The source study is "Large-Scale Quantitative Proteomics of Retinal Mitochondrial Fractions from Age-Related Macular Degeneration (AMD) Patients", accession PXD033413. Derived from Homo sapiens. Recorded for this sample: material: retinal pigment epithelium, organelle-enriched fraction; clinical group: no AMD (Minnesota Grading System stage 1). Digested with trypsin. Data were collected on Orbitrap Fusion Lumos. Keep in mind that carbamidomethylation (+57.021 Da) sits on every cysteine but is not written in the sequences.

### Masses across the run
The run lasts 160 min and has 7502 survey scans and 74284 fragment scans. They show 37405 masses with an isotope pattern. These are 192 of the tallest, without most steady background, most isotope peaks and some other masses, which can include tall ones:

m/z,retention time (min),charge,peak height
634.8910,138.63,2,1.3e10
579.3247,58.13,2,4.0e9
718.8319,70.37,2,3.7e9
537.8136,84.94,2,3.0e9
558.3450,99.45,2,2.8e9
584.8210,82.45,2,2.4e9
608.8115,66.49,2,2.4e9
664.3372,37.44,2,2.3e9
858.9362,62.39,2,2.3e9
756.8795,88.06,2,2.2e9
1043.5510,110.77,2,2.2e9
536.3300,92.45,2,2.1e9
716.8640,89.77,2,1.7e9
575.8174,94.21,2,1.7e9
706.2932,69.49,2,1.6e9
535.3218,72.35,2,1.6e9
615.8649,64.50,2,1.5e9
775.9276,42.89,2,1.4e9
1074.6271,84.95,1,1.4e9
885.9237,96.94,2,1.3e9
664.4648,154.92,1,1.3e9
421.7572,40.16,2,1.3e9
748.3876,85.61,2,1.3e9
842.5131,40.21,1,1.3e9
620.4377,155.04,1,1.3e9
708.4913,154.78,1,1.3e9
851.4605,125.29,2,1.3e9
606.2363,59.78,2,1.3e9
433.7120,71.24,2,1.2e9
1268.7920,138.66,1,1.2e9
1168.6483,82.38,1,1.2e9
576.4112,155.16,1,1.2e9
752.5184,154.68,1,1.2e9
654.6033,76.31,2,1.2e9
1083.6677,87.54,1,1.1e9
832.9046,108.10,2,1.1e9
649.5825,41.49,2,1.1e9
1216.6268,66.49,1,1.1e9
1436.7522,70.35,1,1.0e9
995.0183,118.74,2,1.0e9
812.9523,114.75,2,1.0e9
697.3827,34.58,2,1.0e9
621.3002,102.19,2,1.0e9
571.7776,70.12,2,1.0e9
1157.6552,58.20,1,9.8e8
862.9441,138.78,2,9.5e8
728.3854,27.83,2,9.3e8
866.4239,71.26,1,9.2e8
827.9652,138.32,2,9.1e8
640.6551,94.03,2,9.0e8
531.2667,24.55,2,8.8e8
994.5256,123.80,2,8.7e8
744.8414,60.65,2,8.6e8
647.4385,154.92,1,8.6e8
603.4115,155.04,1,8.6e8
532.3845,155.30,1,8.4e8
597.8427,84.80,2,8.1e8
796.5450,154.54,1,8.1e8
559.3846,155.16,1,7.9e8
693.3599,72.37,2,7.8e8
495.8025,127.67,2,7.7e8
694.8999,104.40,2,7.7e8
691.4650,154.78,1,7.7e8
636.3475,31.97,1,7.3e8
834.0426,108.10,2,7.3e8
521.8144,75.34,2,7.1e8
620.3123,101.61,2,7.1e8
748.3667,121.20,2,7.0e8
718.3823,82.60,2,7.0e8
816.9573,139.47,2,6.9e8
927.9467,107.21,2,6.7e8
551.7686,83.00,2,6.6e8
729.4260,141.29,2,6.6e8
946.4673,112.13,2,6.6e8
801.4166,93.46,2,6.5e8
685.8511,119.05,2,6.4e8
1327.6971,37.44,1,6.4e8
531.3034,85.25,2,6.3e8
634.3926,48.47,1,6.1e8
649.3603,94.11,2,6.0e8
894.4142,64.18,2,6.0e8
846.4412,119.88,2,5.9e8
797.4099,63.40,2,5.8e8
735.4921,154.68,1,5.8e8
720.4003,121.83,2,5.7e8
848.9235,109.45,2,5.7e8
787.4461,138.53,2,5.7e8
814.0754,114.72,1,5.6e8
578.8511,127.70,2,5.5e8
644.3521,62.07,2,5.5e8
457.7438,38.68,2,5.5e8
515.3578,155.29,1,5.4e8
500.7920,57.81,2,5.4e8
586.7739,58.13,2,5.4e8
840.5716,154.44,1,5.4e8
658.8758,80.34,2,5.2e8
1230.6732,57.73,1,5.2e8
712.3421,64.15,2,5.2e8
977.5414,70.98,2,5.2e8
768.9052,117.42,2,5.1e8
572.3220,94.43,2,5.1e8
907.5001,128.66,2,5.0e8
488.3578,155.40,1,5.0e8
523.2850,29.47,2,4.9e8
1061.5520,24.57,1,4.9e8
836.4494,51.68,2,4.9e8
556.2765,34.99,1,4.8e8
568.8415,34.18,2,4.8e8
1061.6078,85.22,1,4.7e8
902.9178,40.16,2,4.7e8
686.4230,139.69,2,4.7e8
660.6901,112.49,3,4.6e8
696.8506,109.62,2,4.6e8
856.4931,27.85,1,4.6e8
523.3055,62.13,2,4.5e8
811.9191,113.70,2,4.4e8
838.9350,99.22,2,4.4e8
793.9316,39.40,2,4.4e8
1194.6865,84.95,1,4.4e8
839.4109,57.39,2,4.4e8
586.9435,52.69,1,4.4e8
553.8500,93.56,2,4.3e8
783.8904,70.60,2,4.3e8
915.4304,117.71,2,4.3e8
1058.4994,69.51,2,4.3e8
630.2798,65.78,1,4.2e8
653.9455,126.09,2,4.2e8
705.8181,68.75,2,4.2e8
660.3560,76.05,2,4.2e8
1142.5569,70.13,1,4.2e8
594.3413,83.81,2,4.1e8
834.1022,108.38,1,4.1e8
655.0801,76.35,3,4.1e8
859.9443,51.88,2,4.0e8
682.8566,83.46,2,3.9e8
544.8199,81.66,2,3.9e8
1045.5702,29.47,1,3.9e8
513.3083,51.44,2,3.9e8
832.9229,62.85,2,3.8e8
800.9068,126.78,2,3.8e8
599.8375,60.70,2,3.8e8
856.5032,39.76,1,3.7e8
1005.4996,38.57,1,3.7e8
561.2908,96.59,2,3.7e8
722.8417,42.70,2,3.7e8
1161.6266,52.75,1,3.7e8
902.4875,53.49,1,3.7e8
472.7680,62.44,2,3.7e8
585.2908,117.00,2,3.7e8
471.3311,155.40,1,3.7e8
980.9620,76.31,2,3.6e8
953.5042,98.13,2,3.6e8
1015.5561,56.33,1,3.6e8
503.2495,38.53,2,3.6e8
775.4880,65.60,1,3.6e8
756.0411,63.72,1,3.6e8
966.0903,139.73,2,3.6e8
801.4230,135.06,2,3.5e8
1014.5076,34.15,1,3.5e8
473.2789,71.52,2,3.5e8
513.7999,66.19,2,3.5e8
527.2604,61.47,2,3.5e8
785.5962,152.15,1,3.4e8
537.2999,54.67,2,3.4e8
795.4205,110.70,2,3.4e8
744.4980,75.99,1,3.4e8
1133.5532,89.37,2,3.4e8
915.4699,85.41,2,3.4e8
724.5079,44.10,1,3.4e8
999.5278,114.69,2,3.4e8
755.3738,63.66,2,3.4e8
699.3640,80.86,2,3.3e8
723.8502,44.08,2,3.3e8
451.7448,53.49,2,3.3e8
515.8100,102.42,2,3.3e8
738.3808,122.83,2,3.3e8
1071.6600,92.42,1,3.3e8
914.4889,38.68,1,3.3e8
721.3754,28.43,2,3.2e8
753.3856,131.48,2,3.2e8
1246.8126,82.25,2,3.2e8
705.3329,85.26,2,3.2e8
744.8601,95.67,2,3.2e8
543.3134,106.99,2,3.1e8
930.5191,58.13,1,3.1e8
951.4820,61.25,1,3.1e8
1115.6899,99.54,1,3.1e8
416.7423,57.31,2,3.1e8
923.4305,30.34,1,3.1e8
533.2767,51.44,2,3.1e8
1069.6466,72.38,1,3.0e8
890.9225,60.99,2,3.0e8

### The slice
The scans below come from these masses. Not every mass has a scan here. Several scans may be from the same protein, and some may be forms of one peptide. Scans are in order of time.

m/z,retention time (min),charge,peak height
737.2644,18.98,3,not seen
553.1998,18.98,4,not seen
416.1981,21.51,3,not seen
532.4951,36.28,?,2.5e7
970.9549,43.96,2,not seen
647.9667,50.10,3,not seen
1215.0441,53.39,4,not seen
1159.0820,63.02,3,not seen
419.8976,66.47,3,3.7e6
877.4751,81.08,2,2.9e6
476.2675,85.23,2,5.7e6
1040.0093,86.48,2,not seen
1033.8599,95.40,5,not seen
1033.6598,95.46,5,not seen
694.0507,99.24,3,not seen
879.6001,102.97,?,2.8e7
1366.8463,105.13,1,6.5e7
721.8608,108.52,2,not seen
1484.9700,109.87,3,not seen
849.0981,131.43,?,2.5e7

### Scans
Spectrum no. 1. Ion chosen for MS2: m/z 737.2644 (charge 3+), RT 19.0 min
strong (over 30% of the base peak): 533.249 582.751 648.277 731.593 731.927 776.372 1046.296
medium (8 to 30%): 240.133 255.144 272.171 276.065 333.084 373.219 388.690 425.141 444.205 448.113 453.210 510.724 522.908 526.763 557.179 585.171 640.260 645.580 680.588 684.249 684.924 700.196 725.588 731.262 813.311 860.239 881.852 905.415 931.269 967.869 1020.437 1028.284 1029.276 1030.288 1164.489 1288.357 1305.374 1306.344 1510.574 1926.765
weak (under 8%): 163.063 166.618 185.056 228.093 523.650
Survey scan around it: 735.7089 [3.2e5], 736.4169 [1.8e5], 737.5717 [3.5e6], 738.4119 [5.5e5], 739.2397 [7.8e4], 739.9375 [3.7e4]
Ions assigned: y2 = 272.171, y3 = 373.219, y4 = 533.249, y5 = 648.277, y6 = 776.372, y6^2+ = 388.690, y7 = 905.415, y7^2+ = 453.210, y8 = 1020.437, y8^2+ = 510.724, y10 = 1164.489, y10^2+ = 582.751, y11^2+ = 640.260, y13 = 1510.574, y14^2+ = 813.311, y17^2+ = 967.869, y17^3+ = 645.580, b2 = 276.065, b3 = 333.084, b4 = 448.113, b5 = 585.171, b6 = 700.196, b7 = 860.239, b8 = 931.269, b9 = 1046.296, b9^2+ = 523.650, b12 = 1305.374, y2-NH3 = 255.144, y7-H2O^2+ = 444.205, b9-H2O = 1028.284, a5 = 557.179, prec-H2O^3+ = 731.262, prec-NH3^3+ = 731.593, internal DGDH = 425.141, prec-NH3^3+ M+1 = 731.927
Sequence: CDGDHDCADGSDEKDCTPR, probability 0.99
Protein: Prolow-density lipoprotein receptor-related protein 1 (LRP1, Q07954)

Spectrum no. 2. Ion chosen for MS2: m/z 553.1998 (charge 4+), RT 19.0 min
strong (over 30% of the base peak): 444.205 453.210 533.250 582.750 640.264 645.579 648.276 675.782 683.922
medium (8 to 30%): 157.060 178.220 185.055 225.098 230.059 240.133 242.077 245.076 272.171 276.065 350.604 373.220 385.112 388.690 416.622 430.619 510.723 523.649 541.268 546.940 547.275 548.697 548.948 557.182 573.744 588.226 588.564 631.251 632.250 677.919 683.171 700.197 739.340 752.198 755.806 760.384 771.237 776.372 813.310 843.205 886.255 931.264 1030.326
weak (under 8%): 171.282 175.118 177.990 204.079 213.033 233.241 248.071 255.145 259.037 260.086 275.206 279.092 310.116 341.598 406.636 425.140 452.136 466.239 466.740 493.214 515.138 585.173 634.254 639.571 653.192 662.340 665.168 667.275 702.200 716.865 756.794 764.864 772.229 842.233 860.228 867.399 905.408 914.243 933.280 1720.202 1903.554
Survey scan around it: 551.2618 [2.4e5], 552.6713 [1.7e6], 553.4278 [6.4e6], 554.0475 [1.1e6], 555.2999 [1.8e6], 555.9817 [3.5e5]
Same neutral mass as scan 1, in a different charge state and at about the same time. The peaks in common include that scan's y6^2+, y7, y7^2+, y8^2+, y10^2+, y11^2+, y14^2+ and y17^3+.
Ions assigned: y1 = 175.118, y2 = 272.171, y3 = 373.220, y4 = 533.250, y5 = 648.276, y6 = 776.372, y6^2+ = 388.690, y7 = 905.408, y7^2+ = 453.210, y8^2+ = 510.723, y10^2+ = 582.750, y11^2+ = 640.264, y12^2+ = 675.782, y13^2+ = 755.806, y14^2+ = 813.310, y15^3+ = 588.226, y17^3+ = 645.579, y18^3+ = 683.922, b2 = 276.065, b5 = 585.173, b6 = 700.197, b6^2+ = 350.604, b7 = 860.228, b7^2+ = 430.619, b8 = 931.264, b9^2+ = 523.649, b12^2+ = 653.192, y2-NH3 = 255.145, y5-NH3 = 631.251, y7-H2O^2+ = 444.205, y10-H2O^2+ = 573.744, y12-NH3^2+ = 667.275, b6-H2O^2+ = 341.598, a2 = 248.071, prec-H2O^4+ = 548.697, prec-NH3^4+ = 548.948, internal DGS-H2O = 242.077, internal DE = 245.076, internal DGS = 260.086, internal GDH = 310.116, internal DGDH = 425.140, y15^3+ M+1 = 588.564
Sequence: CDGDHDCADGSDEKDCTPR, probability 0.99
Protein: Prolow-density lipoprotein receptor-related protein 1 (LRP1, Q07954)

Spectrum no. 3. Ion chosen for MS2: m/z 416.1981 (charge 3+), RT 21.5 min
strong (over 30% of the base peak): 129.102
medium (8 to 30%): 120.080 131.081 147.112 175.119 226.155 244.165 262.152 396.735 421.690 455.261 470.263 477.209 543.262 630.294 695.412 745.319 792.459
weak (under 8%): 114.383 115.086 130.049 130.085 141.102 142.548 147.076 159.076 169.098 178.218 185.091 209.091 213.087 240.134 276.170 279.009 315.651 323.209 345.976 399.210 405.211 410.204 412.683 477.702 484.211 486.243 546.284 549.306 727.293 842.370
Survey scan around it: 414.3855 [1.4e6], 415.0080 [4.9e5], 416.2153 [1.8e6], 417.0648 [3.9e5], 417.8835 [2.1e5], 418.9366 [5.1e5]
Ions assigned: y1 = 175.119, y2 = 262.152, y3 = 399.210, y4 = 486.243, y5 = 543.262, y6 = 630.294, y6^2+ = 315.651, y7 = 745.319, y8 = 842.370, y8^2+ = 421.690, b2 = 276.170, b3 = 405.211, y8-H2O^2+ = 412.683, y9-H2O^2+ = 477.209, y9-NH3^2+ = 477.702, b9-H2O^2+ = 484.211, imm. F = 120.080
Sequence: FKEPDSGSHSR, probability 0.99
Protein: WW domain-containing transcription regulator protein 1 (WWTR1, Q9GZV5)

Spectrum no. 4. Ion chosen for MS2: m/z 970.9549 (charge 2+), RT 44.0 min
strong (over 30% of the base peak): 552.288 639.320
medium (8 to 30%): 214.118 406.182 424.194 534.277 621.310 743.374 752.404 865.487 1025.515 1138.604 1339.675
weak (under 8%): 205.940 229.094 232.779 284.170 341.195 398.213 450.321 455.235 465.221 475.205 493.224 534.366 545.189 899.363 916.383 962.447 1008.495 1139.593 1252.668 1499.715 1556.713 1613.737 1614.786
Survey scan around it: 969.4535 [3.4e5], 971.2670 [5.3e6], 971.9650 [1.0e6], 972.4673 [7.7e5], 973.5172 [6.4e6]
Ions assigned: y2 = 284.170, y3 = 341.195, y4 = 398.213, y5 = 455.235, y6 = 552.288, y7 = 639.320, y8 = 752.404, y9 = 865.487, y10 = 1025.515, y11 = 1138.604, y13 = 1339.675, y14 = 1499.715, y15 = 1556.713, y16 = 1613.737, b2 = 214.118, b9 = 916.383, y7-H2O = 621.310, y10-NH3 = 1008.495, b5-H2O = 424.194, b9-NH3 = 899.363, prec-NH3^2+ = 962.447, internal NN = 229.094, internal PGGGH = 406.182
Sequence: VNNGGCSNLCLLSPGGGHK, probability 0.99
Protein: Prolow-density lipoprotein receptor-related protein 1 (LRP1, Q07954)

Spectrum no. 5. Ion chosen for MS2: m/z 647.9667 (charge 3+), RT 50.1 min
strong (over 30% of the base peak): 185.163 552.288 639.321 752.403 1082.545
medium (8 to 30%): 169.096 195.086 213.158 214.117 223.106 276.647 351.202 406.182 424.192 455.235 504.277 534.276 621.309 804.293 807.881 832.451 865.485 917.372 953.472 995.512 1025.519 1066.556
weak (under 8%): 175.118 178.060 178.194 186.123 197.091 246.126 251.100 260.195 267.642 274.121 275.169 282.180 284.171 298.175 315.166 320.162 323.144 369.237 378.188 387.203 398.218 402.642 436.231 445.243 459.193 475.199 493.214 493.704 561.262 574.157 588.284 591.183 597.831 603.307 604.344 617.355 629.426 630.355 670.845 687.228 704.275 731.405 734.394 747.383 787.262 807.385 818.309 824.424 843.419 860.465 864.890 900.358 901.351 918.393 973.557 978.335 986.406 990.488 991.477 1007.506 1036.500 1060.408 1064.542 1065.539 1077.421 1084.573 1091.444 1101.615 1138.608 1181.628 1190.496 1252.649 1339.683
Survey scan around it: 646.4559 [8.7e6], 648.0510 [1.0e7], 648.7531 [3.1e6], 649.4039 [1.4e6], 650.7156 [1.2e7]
Compared with scan 4, this peptide measures about 0.98 Da heavier. Recurring here: that scan's y5, y6, y7, y8, y9, y10, y11 and y13. Moved by the same mass: that scan's b9 to 917.372.
Ions assigned: y2 = 284.171, y4 = 398.218, y5 = 455.235, y6 = 552.288, y6^2+ = 276.647, y7 = 639.321, y7^2+ = 320.162, y8 = 752.403, y9 = 865.485, y10 = 1025.519, y11 = 1138.608, y12 = 1252.649, y13 = 1339.683, y16^2+ = 807.385, y17^2+ = 864.890, b2 = 214.117, b8 = 804.293, b9 = 917.372, b10 = 1077.421, b11 = 1190.496, y7-H2O = 621.309, y8-H2O = 734.394, y10-H2O = 1007.506, b2-NH3 = 197.091, b8-NH3 = 787.262, b9-NH3 = 900.358, a2 = 186.123, internal GH = 195.086, internal LC-CO = 246.126, internal LC = 274.121, internal LSP = 298.175, internal SNL = 315.166, internal LCL = 387.203, internal PGGGH = 406.182, internal CSNL = 475.199
Sequence: VNN[Deamidated]GGCSNLCLLSPGGGHK, probability 0.95
Protein: Prolow-density lipoprotein receptor-related protein 1 (LRP1, Q07954)

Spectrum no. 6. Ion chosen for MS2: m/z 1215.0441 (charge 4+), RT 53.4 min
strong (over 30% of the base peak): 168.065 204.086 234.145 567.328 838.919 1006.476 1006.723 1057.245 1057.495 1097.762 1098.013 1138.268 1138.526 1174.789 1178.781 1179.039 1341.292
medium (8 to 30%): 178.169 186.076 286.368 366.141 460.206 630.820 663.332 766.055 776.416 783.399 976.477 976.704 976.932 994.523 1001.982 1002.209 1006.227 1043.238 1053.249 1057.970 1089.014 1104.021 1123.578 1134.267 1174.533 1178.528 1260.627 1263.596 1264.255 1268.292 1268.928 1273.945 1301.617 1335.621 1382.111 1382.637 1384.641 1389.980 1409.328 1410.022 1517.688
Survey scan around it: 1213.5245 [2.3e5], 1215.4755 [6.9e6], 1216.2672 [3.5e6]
Ions assigned: y2 = 234.145, y6 = 663.332, y7 = 776.416, y9 = 994.523, y11 = 1260.627, y11^2+ = 630.820, b5 = 567.328, b7 = 783.399, b15^2+ = 838.919, y4-H2O = 460.206, HexNAc-2H2O oxonium = 168.065, HexNAc-H2O oxonium = 186.076, HexNAc oxonium = 204.086, HexHexNAc oxonium = 366.141, Y1^4+ = 1006.227, Y5^4+ = 1178.528, Y1^3+ = 1341.292, Y1+Fuc^3+ = 1389.980, Y1^4+ M+1 = 1006.476, Y1^4+ M+2 = 1006.723, Y5^4+ M+1 = 1178.781, Y5^4+ M+2 = 1179.039
Sequence: VVRPDSELGERPPEDN[Glycan:HexNAc2Hex3Fuc1]QSFQYDHEAFLGKEDSK, probability 0.90
Protein: Reticulocalbin-1 (RCN1, Q15293)

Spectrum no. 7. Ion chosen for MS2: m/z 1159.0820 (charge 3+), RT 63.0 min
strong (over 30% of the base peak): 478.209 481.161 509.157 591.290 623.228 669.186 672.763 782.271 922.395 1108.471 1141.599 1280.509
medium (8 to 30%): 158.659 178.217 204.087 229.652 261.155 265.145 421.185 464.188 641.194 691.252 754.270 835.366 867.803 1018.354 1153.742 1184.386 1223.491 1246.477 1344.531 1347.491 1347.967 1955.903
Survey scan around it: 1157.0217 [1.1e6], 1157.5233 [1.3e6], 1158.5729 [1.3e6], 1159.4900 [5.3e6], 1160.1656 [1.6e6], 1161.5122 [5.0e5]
Ions assigned: y2 = 261.155, y3 = 421.185, y4 = 478.209, y5 = 591.290, y7 = 835.366, y8 = 922.395, y9 = 1108.471, y10 = 1223.491, y11 = 1280.509, y23^2+ = 1347.491, b5 = 509.157, b6 = 669.186, b7 = 782.271, b11^2+ = 623.228, b12 = 1344.531, b12^2+ = 672.763, b15^2+ = 867.803, b18^2+ = 1018.354, b21^2+ = 1184.386, a5 = 481.161, a6 = 641.194, a7 = 754.270, internal PHDN = 464.188
Sequence: CGN[Ammonia-loss]GHCIPHDNVCDDADDCGDWSDELGCNK, probability 0.70
Protein: Low-density lipoprotein receptor-related protein 2 (LRP2, P98164), if the peptide is right

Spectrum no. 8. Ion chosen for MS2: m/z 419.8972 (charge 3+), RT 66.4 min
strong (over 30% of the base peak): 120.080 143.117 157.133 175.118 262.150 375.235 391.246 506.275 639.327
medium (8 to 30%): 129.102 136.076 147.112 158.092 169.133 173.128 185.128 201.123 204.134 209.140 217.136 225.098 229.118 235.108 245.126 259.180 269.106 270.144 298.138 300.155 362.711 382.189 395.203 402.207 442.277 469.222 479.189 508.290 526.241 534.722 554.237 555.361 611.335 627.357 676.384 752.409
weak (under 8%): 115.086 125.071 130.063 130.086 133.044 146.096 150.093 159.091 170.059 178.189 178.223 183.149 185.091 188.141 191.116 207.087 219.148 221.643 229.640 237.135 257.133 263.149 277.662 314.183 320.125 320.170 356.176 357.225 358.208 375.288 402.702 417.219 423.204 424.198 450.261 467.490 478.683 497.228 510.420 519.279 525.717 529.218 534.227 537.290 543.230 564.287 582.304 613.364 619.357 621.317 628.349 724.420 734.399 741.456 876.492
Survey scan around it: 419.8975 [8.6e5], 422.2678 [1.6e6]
Ions assigned: y1 = 175.118, y2 = 262.150, y3 = 375.235, y4 = 506.275, y5 = 619.357, y6 = 676.384, y8 = 876.492, b3 = 382.189, b4 = 469.222, b5 = 582.304, b6 = 639.327, b6^2+ = 320.170, b7 = 752.409, y1-NH3 = 158.092, y2-NH3 = 245.126, y3-H2O = 357.225, y3-NH3 = 358.208, b6-H2O = 621.317, b7-H2O = 734.399, a2 = 217.136, a6 = 611.335, a7 = 724.420, internal HSLG = 395.203
Sequence: IMHSLGLMLSR, probability 0.99
Protein: Tetratricopeptide repeat protein 7A (TTC7A, Q9ULT0)

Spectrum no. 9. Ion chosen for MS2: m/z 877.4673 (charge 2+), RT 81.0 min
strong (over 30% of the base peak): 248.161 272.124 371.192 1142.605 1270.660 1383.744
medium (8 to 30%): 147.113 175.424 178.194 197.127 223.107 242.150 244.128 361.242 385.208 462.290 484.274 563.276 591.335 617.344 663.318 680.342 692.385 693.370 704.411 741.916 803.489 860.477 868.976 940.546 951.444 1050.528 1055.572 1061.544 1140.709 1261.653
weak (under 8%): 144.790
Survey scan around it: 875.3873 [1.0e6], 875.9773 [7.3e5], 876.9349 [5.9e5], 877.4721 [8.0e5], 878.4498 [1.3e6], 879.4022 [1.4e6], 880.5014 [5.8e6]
Ions assigned: y1 = 147.113, y2 = 248.161, y3 = 361.242, y4 = 462.290, y5 = 591.335, y6 = 704.411, y7 = 803.489, y8 = 940.546, y9 = 1055.572, y10 = 1142.605, y11 = 1270.660, y12 = 1383.744, y12^2+ = 692.385, y13^2+ = 741.916, b3 = 272.124, b4 = 371.192, b5 = 484.274, b9 = 951.444, b10 = 1050.528, a3 = 244.128, internal LQ = 242.150
Sequence: GDVVLQSDHVIETLTK, probability 0.99
Protein: Unconventional myosin-Ic (MYO1C, O00159)

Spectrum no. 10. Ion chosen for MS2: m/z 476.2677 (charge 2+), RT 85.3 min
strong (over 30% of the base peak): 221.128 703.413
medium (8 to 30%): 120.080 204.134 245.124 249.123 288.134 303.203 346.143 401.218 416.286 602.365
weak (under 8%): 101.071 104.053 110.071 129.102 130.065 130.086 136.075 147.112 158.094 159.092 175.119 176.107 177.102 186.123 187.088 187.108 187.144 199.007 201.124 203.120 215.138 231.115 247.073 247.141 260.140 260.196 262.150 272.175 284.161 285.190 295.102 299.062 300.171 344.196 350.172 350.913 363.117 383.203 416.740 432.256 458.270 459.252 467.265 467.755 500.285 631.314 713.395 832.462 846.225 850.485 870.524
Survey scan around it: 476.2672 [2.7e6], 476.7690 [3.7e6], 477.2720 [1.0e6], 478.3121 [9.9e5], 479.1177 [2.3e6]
Ions assigned: y1 = 147.112, y2 = 204.134, y3 = 303.203, y4 = 416.286, y5 = 602.365, y6 = 703.413, y7 = 850.485, b2 = 249.123, b3 = 350.172, y1-H2O = 129.102, y1-NH3 = 130.086, y2-H2O = 186.123, y2-NH3 = 187.108, y3-H2O = 285.190, y7-H2O^2+ = 416.740, b2-H2O = 231.115, a2 = 221.128, prec-H2O^2+ = 467.265, prec-NH3^2+ = 467.755, internal TW-CO = 260.140, internal WL-CO = 272.175, internal TW = 288.134, internal WL = 300.171, internal TWL = 401.218, internal TWLV = 500.285, imm. F = 120.080, imm. W = 159.092
Sequence: TFTWLVGK, probability 0.99
Protein: Unconventional myosin-Ic (MYO1C, O00159)

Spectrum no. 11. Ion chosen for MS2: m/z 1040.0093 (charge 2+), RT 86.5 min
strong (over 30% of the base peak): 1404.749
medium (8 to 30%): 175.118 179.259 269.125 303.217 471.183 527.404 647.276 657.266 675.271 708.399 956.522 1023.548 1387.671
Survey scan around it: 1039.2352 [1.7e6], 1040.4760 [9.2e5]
Ions assigned: y1 = 175.118, y2 = 303.217, y5 = 708.399, y8 = 1023.548, y12 = 1404.749, b7 = 675.271, b6-H2O = 471.183, b7-H2O = 657.266, a7 = 647.276, internal PNG = 269.125
Sequence: ETGSGGWPNGLTVDYLEKR, probability 0.90
Protein: Prolow-density lipoprotein receptor-related protein 1 (LRP1, Q07954)

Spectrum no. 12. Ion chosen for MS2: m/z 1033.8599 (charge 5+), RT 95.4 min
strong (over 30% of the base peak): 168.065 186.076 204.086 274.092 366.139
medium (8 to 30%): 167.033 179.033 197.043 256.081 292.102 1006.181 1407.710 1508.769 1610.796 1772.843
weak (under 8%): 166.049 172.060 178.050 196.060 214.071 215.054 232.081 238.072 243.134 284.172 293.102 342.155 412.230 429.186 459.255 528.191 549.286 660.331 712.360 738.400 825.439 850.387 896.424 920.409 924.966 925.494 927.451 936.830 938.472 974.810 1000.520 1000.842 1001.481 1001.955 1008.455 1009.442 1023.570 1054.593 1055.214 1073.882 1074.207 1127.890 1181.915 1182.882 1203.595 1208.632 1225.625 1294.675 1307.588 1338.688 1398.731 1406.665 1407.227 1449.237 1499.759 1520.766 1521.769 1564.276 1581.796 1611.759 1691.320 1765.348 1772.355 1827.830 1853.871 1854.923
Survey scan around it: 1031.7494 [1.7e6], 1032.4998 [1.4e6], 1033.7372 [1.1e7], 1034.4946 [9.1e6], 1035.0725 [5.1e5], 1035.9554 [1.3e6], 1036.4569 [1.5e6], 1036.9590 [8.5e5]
Ions assigned: y2 = 284.172, y3 = 412.230, y4 = 549.286, y5 = 712.360, y6 = 825.439, y8 = 1023.570, y10 = 1225.625, y13 = 1520.766, y17^2+ = 924.966, b3 = 342.155, b4 = 429.186, b7 = 738.400, b15-H2O = 1499.759, b18-H2O = 1772.843, HexNAc-2H2O oxonium = 168.065, HexNAc-H2O oxonium = 186.076, HexNAc oxonium = 204.086, NeuAc-H2O oxonium = 274.092, NeuAc oxonium = 292.102, HexHexNAc oxonium = 366.139, Hex2HexNAc oxonium = 528.191, Y0^3+ = 938.472, Y1^3+ = 1006.181, Y2^3+ = 1073.882, Y3^3+ = 1127.890, Y4^3+ = 1181.915, Y0^2+ = 1407.227, Y1^2+ = 1508.769, Y1+Fuc^2+ = 1581.796, Y3^2+ = 1691.320, Y4^2+ = 1772.355, y13 M+1 = 1521.769
Sequence: FGHSPLVN[Glycan:HexNAc4Hex5Fuc1NeuAc2]LTGGLSHASDVVLYHQHK isolated at M+1, probability 0.90
Protein: Prolow-density lipoprotein receptor-related protein 1 (LRP1, Q07954)

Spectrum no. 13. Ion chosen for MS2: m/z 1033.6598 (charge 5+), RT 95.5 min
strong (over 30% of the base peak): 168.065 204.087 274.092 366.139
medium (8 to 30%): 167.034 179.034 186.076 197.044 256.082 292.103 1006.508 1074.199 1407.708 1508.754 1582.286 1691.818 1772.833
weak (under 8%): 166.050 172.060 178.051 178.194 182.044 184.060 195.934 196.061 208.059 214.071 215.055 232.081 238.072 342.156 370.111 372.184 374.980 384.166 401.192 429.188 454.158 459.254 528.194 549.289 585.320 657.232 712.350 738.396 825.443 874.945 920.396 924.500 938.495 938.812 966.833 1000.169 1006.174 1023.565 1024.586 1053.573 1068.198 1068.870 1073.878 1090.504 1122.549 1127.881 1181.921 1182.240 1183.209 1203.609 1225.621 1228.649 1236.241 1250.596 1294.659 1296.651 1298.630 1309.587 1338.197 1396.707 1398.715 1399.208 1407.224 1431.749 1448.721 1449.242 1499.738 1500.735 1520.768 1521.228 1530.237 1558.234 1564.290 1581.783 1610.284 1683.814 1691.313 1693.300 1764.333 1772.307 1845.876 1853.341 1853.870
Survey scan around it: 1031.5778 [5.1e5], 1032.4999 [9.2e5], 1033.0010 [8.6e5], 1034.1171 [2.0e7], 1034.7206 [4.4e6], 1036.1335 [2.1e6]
Ions assigned: y4 = 549.289, y5 = 712.350, y6 = 825.443, y7 = 924.500, y8 = 1023.565, y10 = 1225.621, y11 = 1296.651, y13 = 1520.768, b3 = 342.156, b4 = 429.188, b7 = 738.396, b15-NH3 = 1500.735, a4 = 401.192, HexNAc-2H2O oxonium = 168.065, HexNAc-H2O oxonium = 186.076, HexNAc oxonium = 204.087, NeuAc-H2O oxonium = 274.092, NeuAc oxonium = 292.103, HexHexNAc oxonium = 366.139, Hex2HexNAc oxonium = 528.194, HexHexNAcNeuAc oxonium = 657.232, Y0^3+ = 938.495, Y1^3+ = 1006.174, Y2^3+ = 1073.878, Y2+Fuc^3+ = 1122.549, Y3^3+ = 1127.881, Y4^3+ = 1181.921, Y0^2+ = 1407.224, Y1^2+ = 1508.754, Y1+Fuc^2+ = 1581.783, Y2^2+ = 1610.284, Y3^2+ = 1691.313, Y1^3+ M+1 = 1006.508, Y1+Fuc^2+ M+1 = 1582.286, Y3^2+ M+1 = 1691.818
Sequence: FGHSPLVN[Glycan:HexNAc4Hex5Fuc1NeuAc2]LTGGLSHASDVVLYHQHK, probability 0.90
Protein: Prolow-density lipoprotein receptor-related protein 1 (LRP1, Q07954)

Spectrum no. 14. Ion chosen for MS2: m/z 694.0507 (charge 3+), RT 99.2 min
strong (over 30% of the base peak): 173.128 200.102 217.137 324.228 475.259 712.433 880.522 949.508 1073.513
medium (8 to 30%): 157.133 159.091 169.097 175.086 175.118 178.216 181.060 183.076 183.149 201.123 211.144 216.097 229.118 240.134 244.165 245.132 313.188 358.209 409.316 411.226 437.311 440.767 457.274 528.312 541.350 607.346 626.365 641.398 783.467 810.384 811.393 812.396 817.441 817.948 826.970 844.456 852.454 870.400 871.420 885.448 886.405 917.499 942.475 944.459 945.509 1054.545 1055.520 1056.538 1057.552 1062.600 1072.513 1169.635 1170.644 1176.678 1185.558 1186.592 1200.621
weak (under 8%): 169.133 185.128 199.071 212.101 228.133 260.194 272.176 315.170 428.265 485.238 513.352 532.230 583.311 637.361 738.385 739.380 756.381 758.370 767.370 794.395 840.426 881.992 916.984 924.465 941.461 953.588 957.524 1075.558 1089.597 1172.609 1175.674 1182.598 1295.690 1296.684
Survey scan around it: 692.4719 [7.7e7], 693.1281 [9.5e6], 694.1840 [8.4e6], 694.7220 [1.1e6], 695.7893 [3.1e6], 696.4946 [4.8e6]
Ions assigned: y2 = 244.165, y3 = 358.209, y4 = 457.274, y5 = 528.312, y6 = 641.398, y7 = 712.433, y8 = 783.467, y9 = 880.522, y9^2+ = 440.767, b3 = 428.265, b4 = 541.350, b7 = 844.456, b8 = 957.524, b10 = 1200.621, y16-H2O^2+ = 817.948, b9-H2O = 1054.545, b10-H2O = 1182.598, a4 = 513.352, internal PAA = 240.134, imm. W = 159.091
Sequence: KWLISTDLDQPAAIAVNPK, probability 0.99
Protein: Low-density lipoprotein receptor-related protein 2 (LRP2, P98164)

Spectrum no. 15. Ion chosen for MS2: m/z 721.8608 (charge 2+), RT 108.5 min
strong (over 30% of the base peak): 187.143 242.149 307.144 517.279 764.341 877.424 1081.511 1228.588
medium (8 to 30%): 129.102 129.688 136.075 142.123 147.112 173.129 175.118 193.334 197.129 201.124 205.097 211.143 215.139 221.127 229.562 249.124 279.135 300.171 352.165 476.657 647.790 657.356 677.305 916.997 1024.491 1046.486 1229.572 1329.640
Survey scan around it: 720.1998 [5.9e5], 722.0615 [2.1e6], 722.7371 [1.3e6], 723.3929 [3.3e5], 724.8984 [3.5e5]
Ions assigned: y1 = 147.112, y2 = 307.144, y4 = 517.279, y5 = 677.305, y6 = 764.341, y7 = 877.424, y8 = 1024.491, y9 = 1081.511, y10 = 1228.588, y11 = 1329.640, b2 = 215.139, y1-H2O = 129.102, b2-H2O = 197.129, a2 = 187.143, internal IS-CO = 173.129, internal IS = 201.124, internal FG = 205.097, internal PI = 211.143, internal TF-CO = 221.127, internal TF = 249.124, internal FGF = 352.165
Sequence: ITFGFISCPICK, probability 0.99
Protein: E3 ubiquitin-protein ligase MYCBP2 (MYCBP2, O75592)

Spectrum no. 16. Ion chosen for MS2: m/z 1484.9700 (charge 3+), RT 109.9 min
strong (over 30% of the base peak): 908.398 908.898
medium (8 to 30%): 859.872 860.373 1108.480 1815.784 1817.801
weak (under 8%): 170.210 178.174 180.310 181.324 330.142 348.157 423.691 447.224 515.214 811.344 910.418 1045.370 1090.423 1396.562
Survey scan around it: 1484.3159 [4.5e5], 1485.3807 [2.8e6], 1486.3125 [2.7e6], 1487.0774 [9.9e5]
Ions assigned: y4 = 447.224, y10 = 1108.480, y12 = 1396.562, y14^2+ = 811.344, y15^2+ = 859.872, y16 = 1815.784, y16^2+ = 908.398, b9-NH3 = 1045.370, internal PSY-H2O = 330.142, internal PSY = 348.157, y15^2+ M+1 = 860.373, y16^2+ M+1 = 908.898
Sequence: QCACAEDQVLDADGVTCLANPSYVPPPQCQPGEFACANSR, probability 0.60
Protein: Prolow-density lipoprotein receptor-related protein 1 (LRP1, Q07954), if the peptide is right

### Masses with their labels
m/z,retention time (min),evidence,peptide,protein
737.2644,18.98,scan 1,CDGDHDCADGSDEKDCTPR,LRP1
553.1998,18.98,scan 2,CDGDHDCADGSDEKDCTPR,LRP1
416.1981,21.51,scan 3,FKEPDSGSHSR,WWTR1
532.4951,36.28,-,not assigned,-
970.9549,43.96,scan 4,VNNGGCSNLCLLSPGGGHK,LRP1
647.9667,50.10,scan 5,VNN[Deamidated]GGCSNLCLLSPGGGHK,LRP1
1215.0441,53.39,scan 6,VVRPDSELGERPPEDN[Glycan:HexNAc2Hex3Fuc1]QSFQYDHEAFLGKEDSK,RCN1
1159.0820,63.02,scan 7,CGN[Ammonia-loss]GHCIPHDNVCDDADDCGDWSDELGCNK (uncertain),"LRP2, if the peptide is right"
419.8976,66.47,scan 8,IMHSLGLMLSR,TTC7A
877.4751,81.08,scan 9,GDVVLQSDHVIETLTK,MYO1C
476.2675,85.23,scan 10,TFTWLVGK,MYO1C
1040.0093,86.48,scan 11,ETGSGGWPNGLTVDYLEKR,LRP1
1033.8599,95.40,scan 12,FGHSPLVN[Glycan:HexNAc4Hex5Fuc1NeuAc2]LTGGLSHASDVVLYHQHK isolated at M+1,LRP1
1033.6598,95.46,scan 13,FGHSPLVN[Glycan:HexNAc4Hex5Fuc1NeuAc2]LTGGLSHASDVVLYHQHK,LRP1
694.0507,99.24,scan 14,KWLISTDLDQPAAIAVNPK,LRP2
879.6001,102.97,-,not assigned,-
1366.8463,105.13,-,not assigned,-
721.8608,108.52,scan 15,ITFGFISCPICK,MYCBP2
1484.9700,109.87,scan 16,QCACAEDQVLDADGVTCLANPSYVPPPQCQPGEFACANSR (uncertain),"LRP1, if the peptide is right"
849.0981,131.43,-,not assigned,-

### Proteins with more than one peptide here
- Scans 1, 2, 4, 5, 11, 12 and 13: 4 peptides of Prolow-density lipoprotein receptor-related protein 1 (LRP1, Q07954). These scans cover residues 1429-1447, 3296-3314, 3594-3612 and 4118-4143 of its 4544 residues. Scan 16 may belong here too.
- Scans 9 and 10: 2 peptides of Unconventional myosin-Ic (MYO1C, O00159). These scans cover residues 389-396 and 990-1005 of its 1063 residues.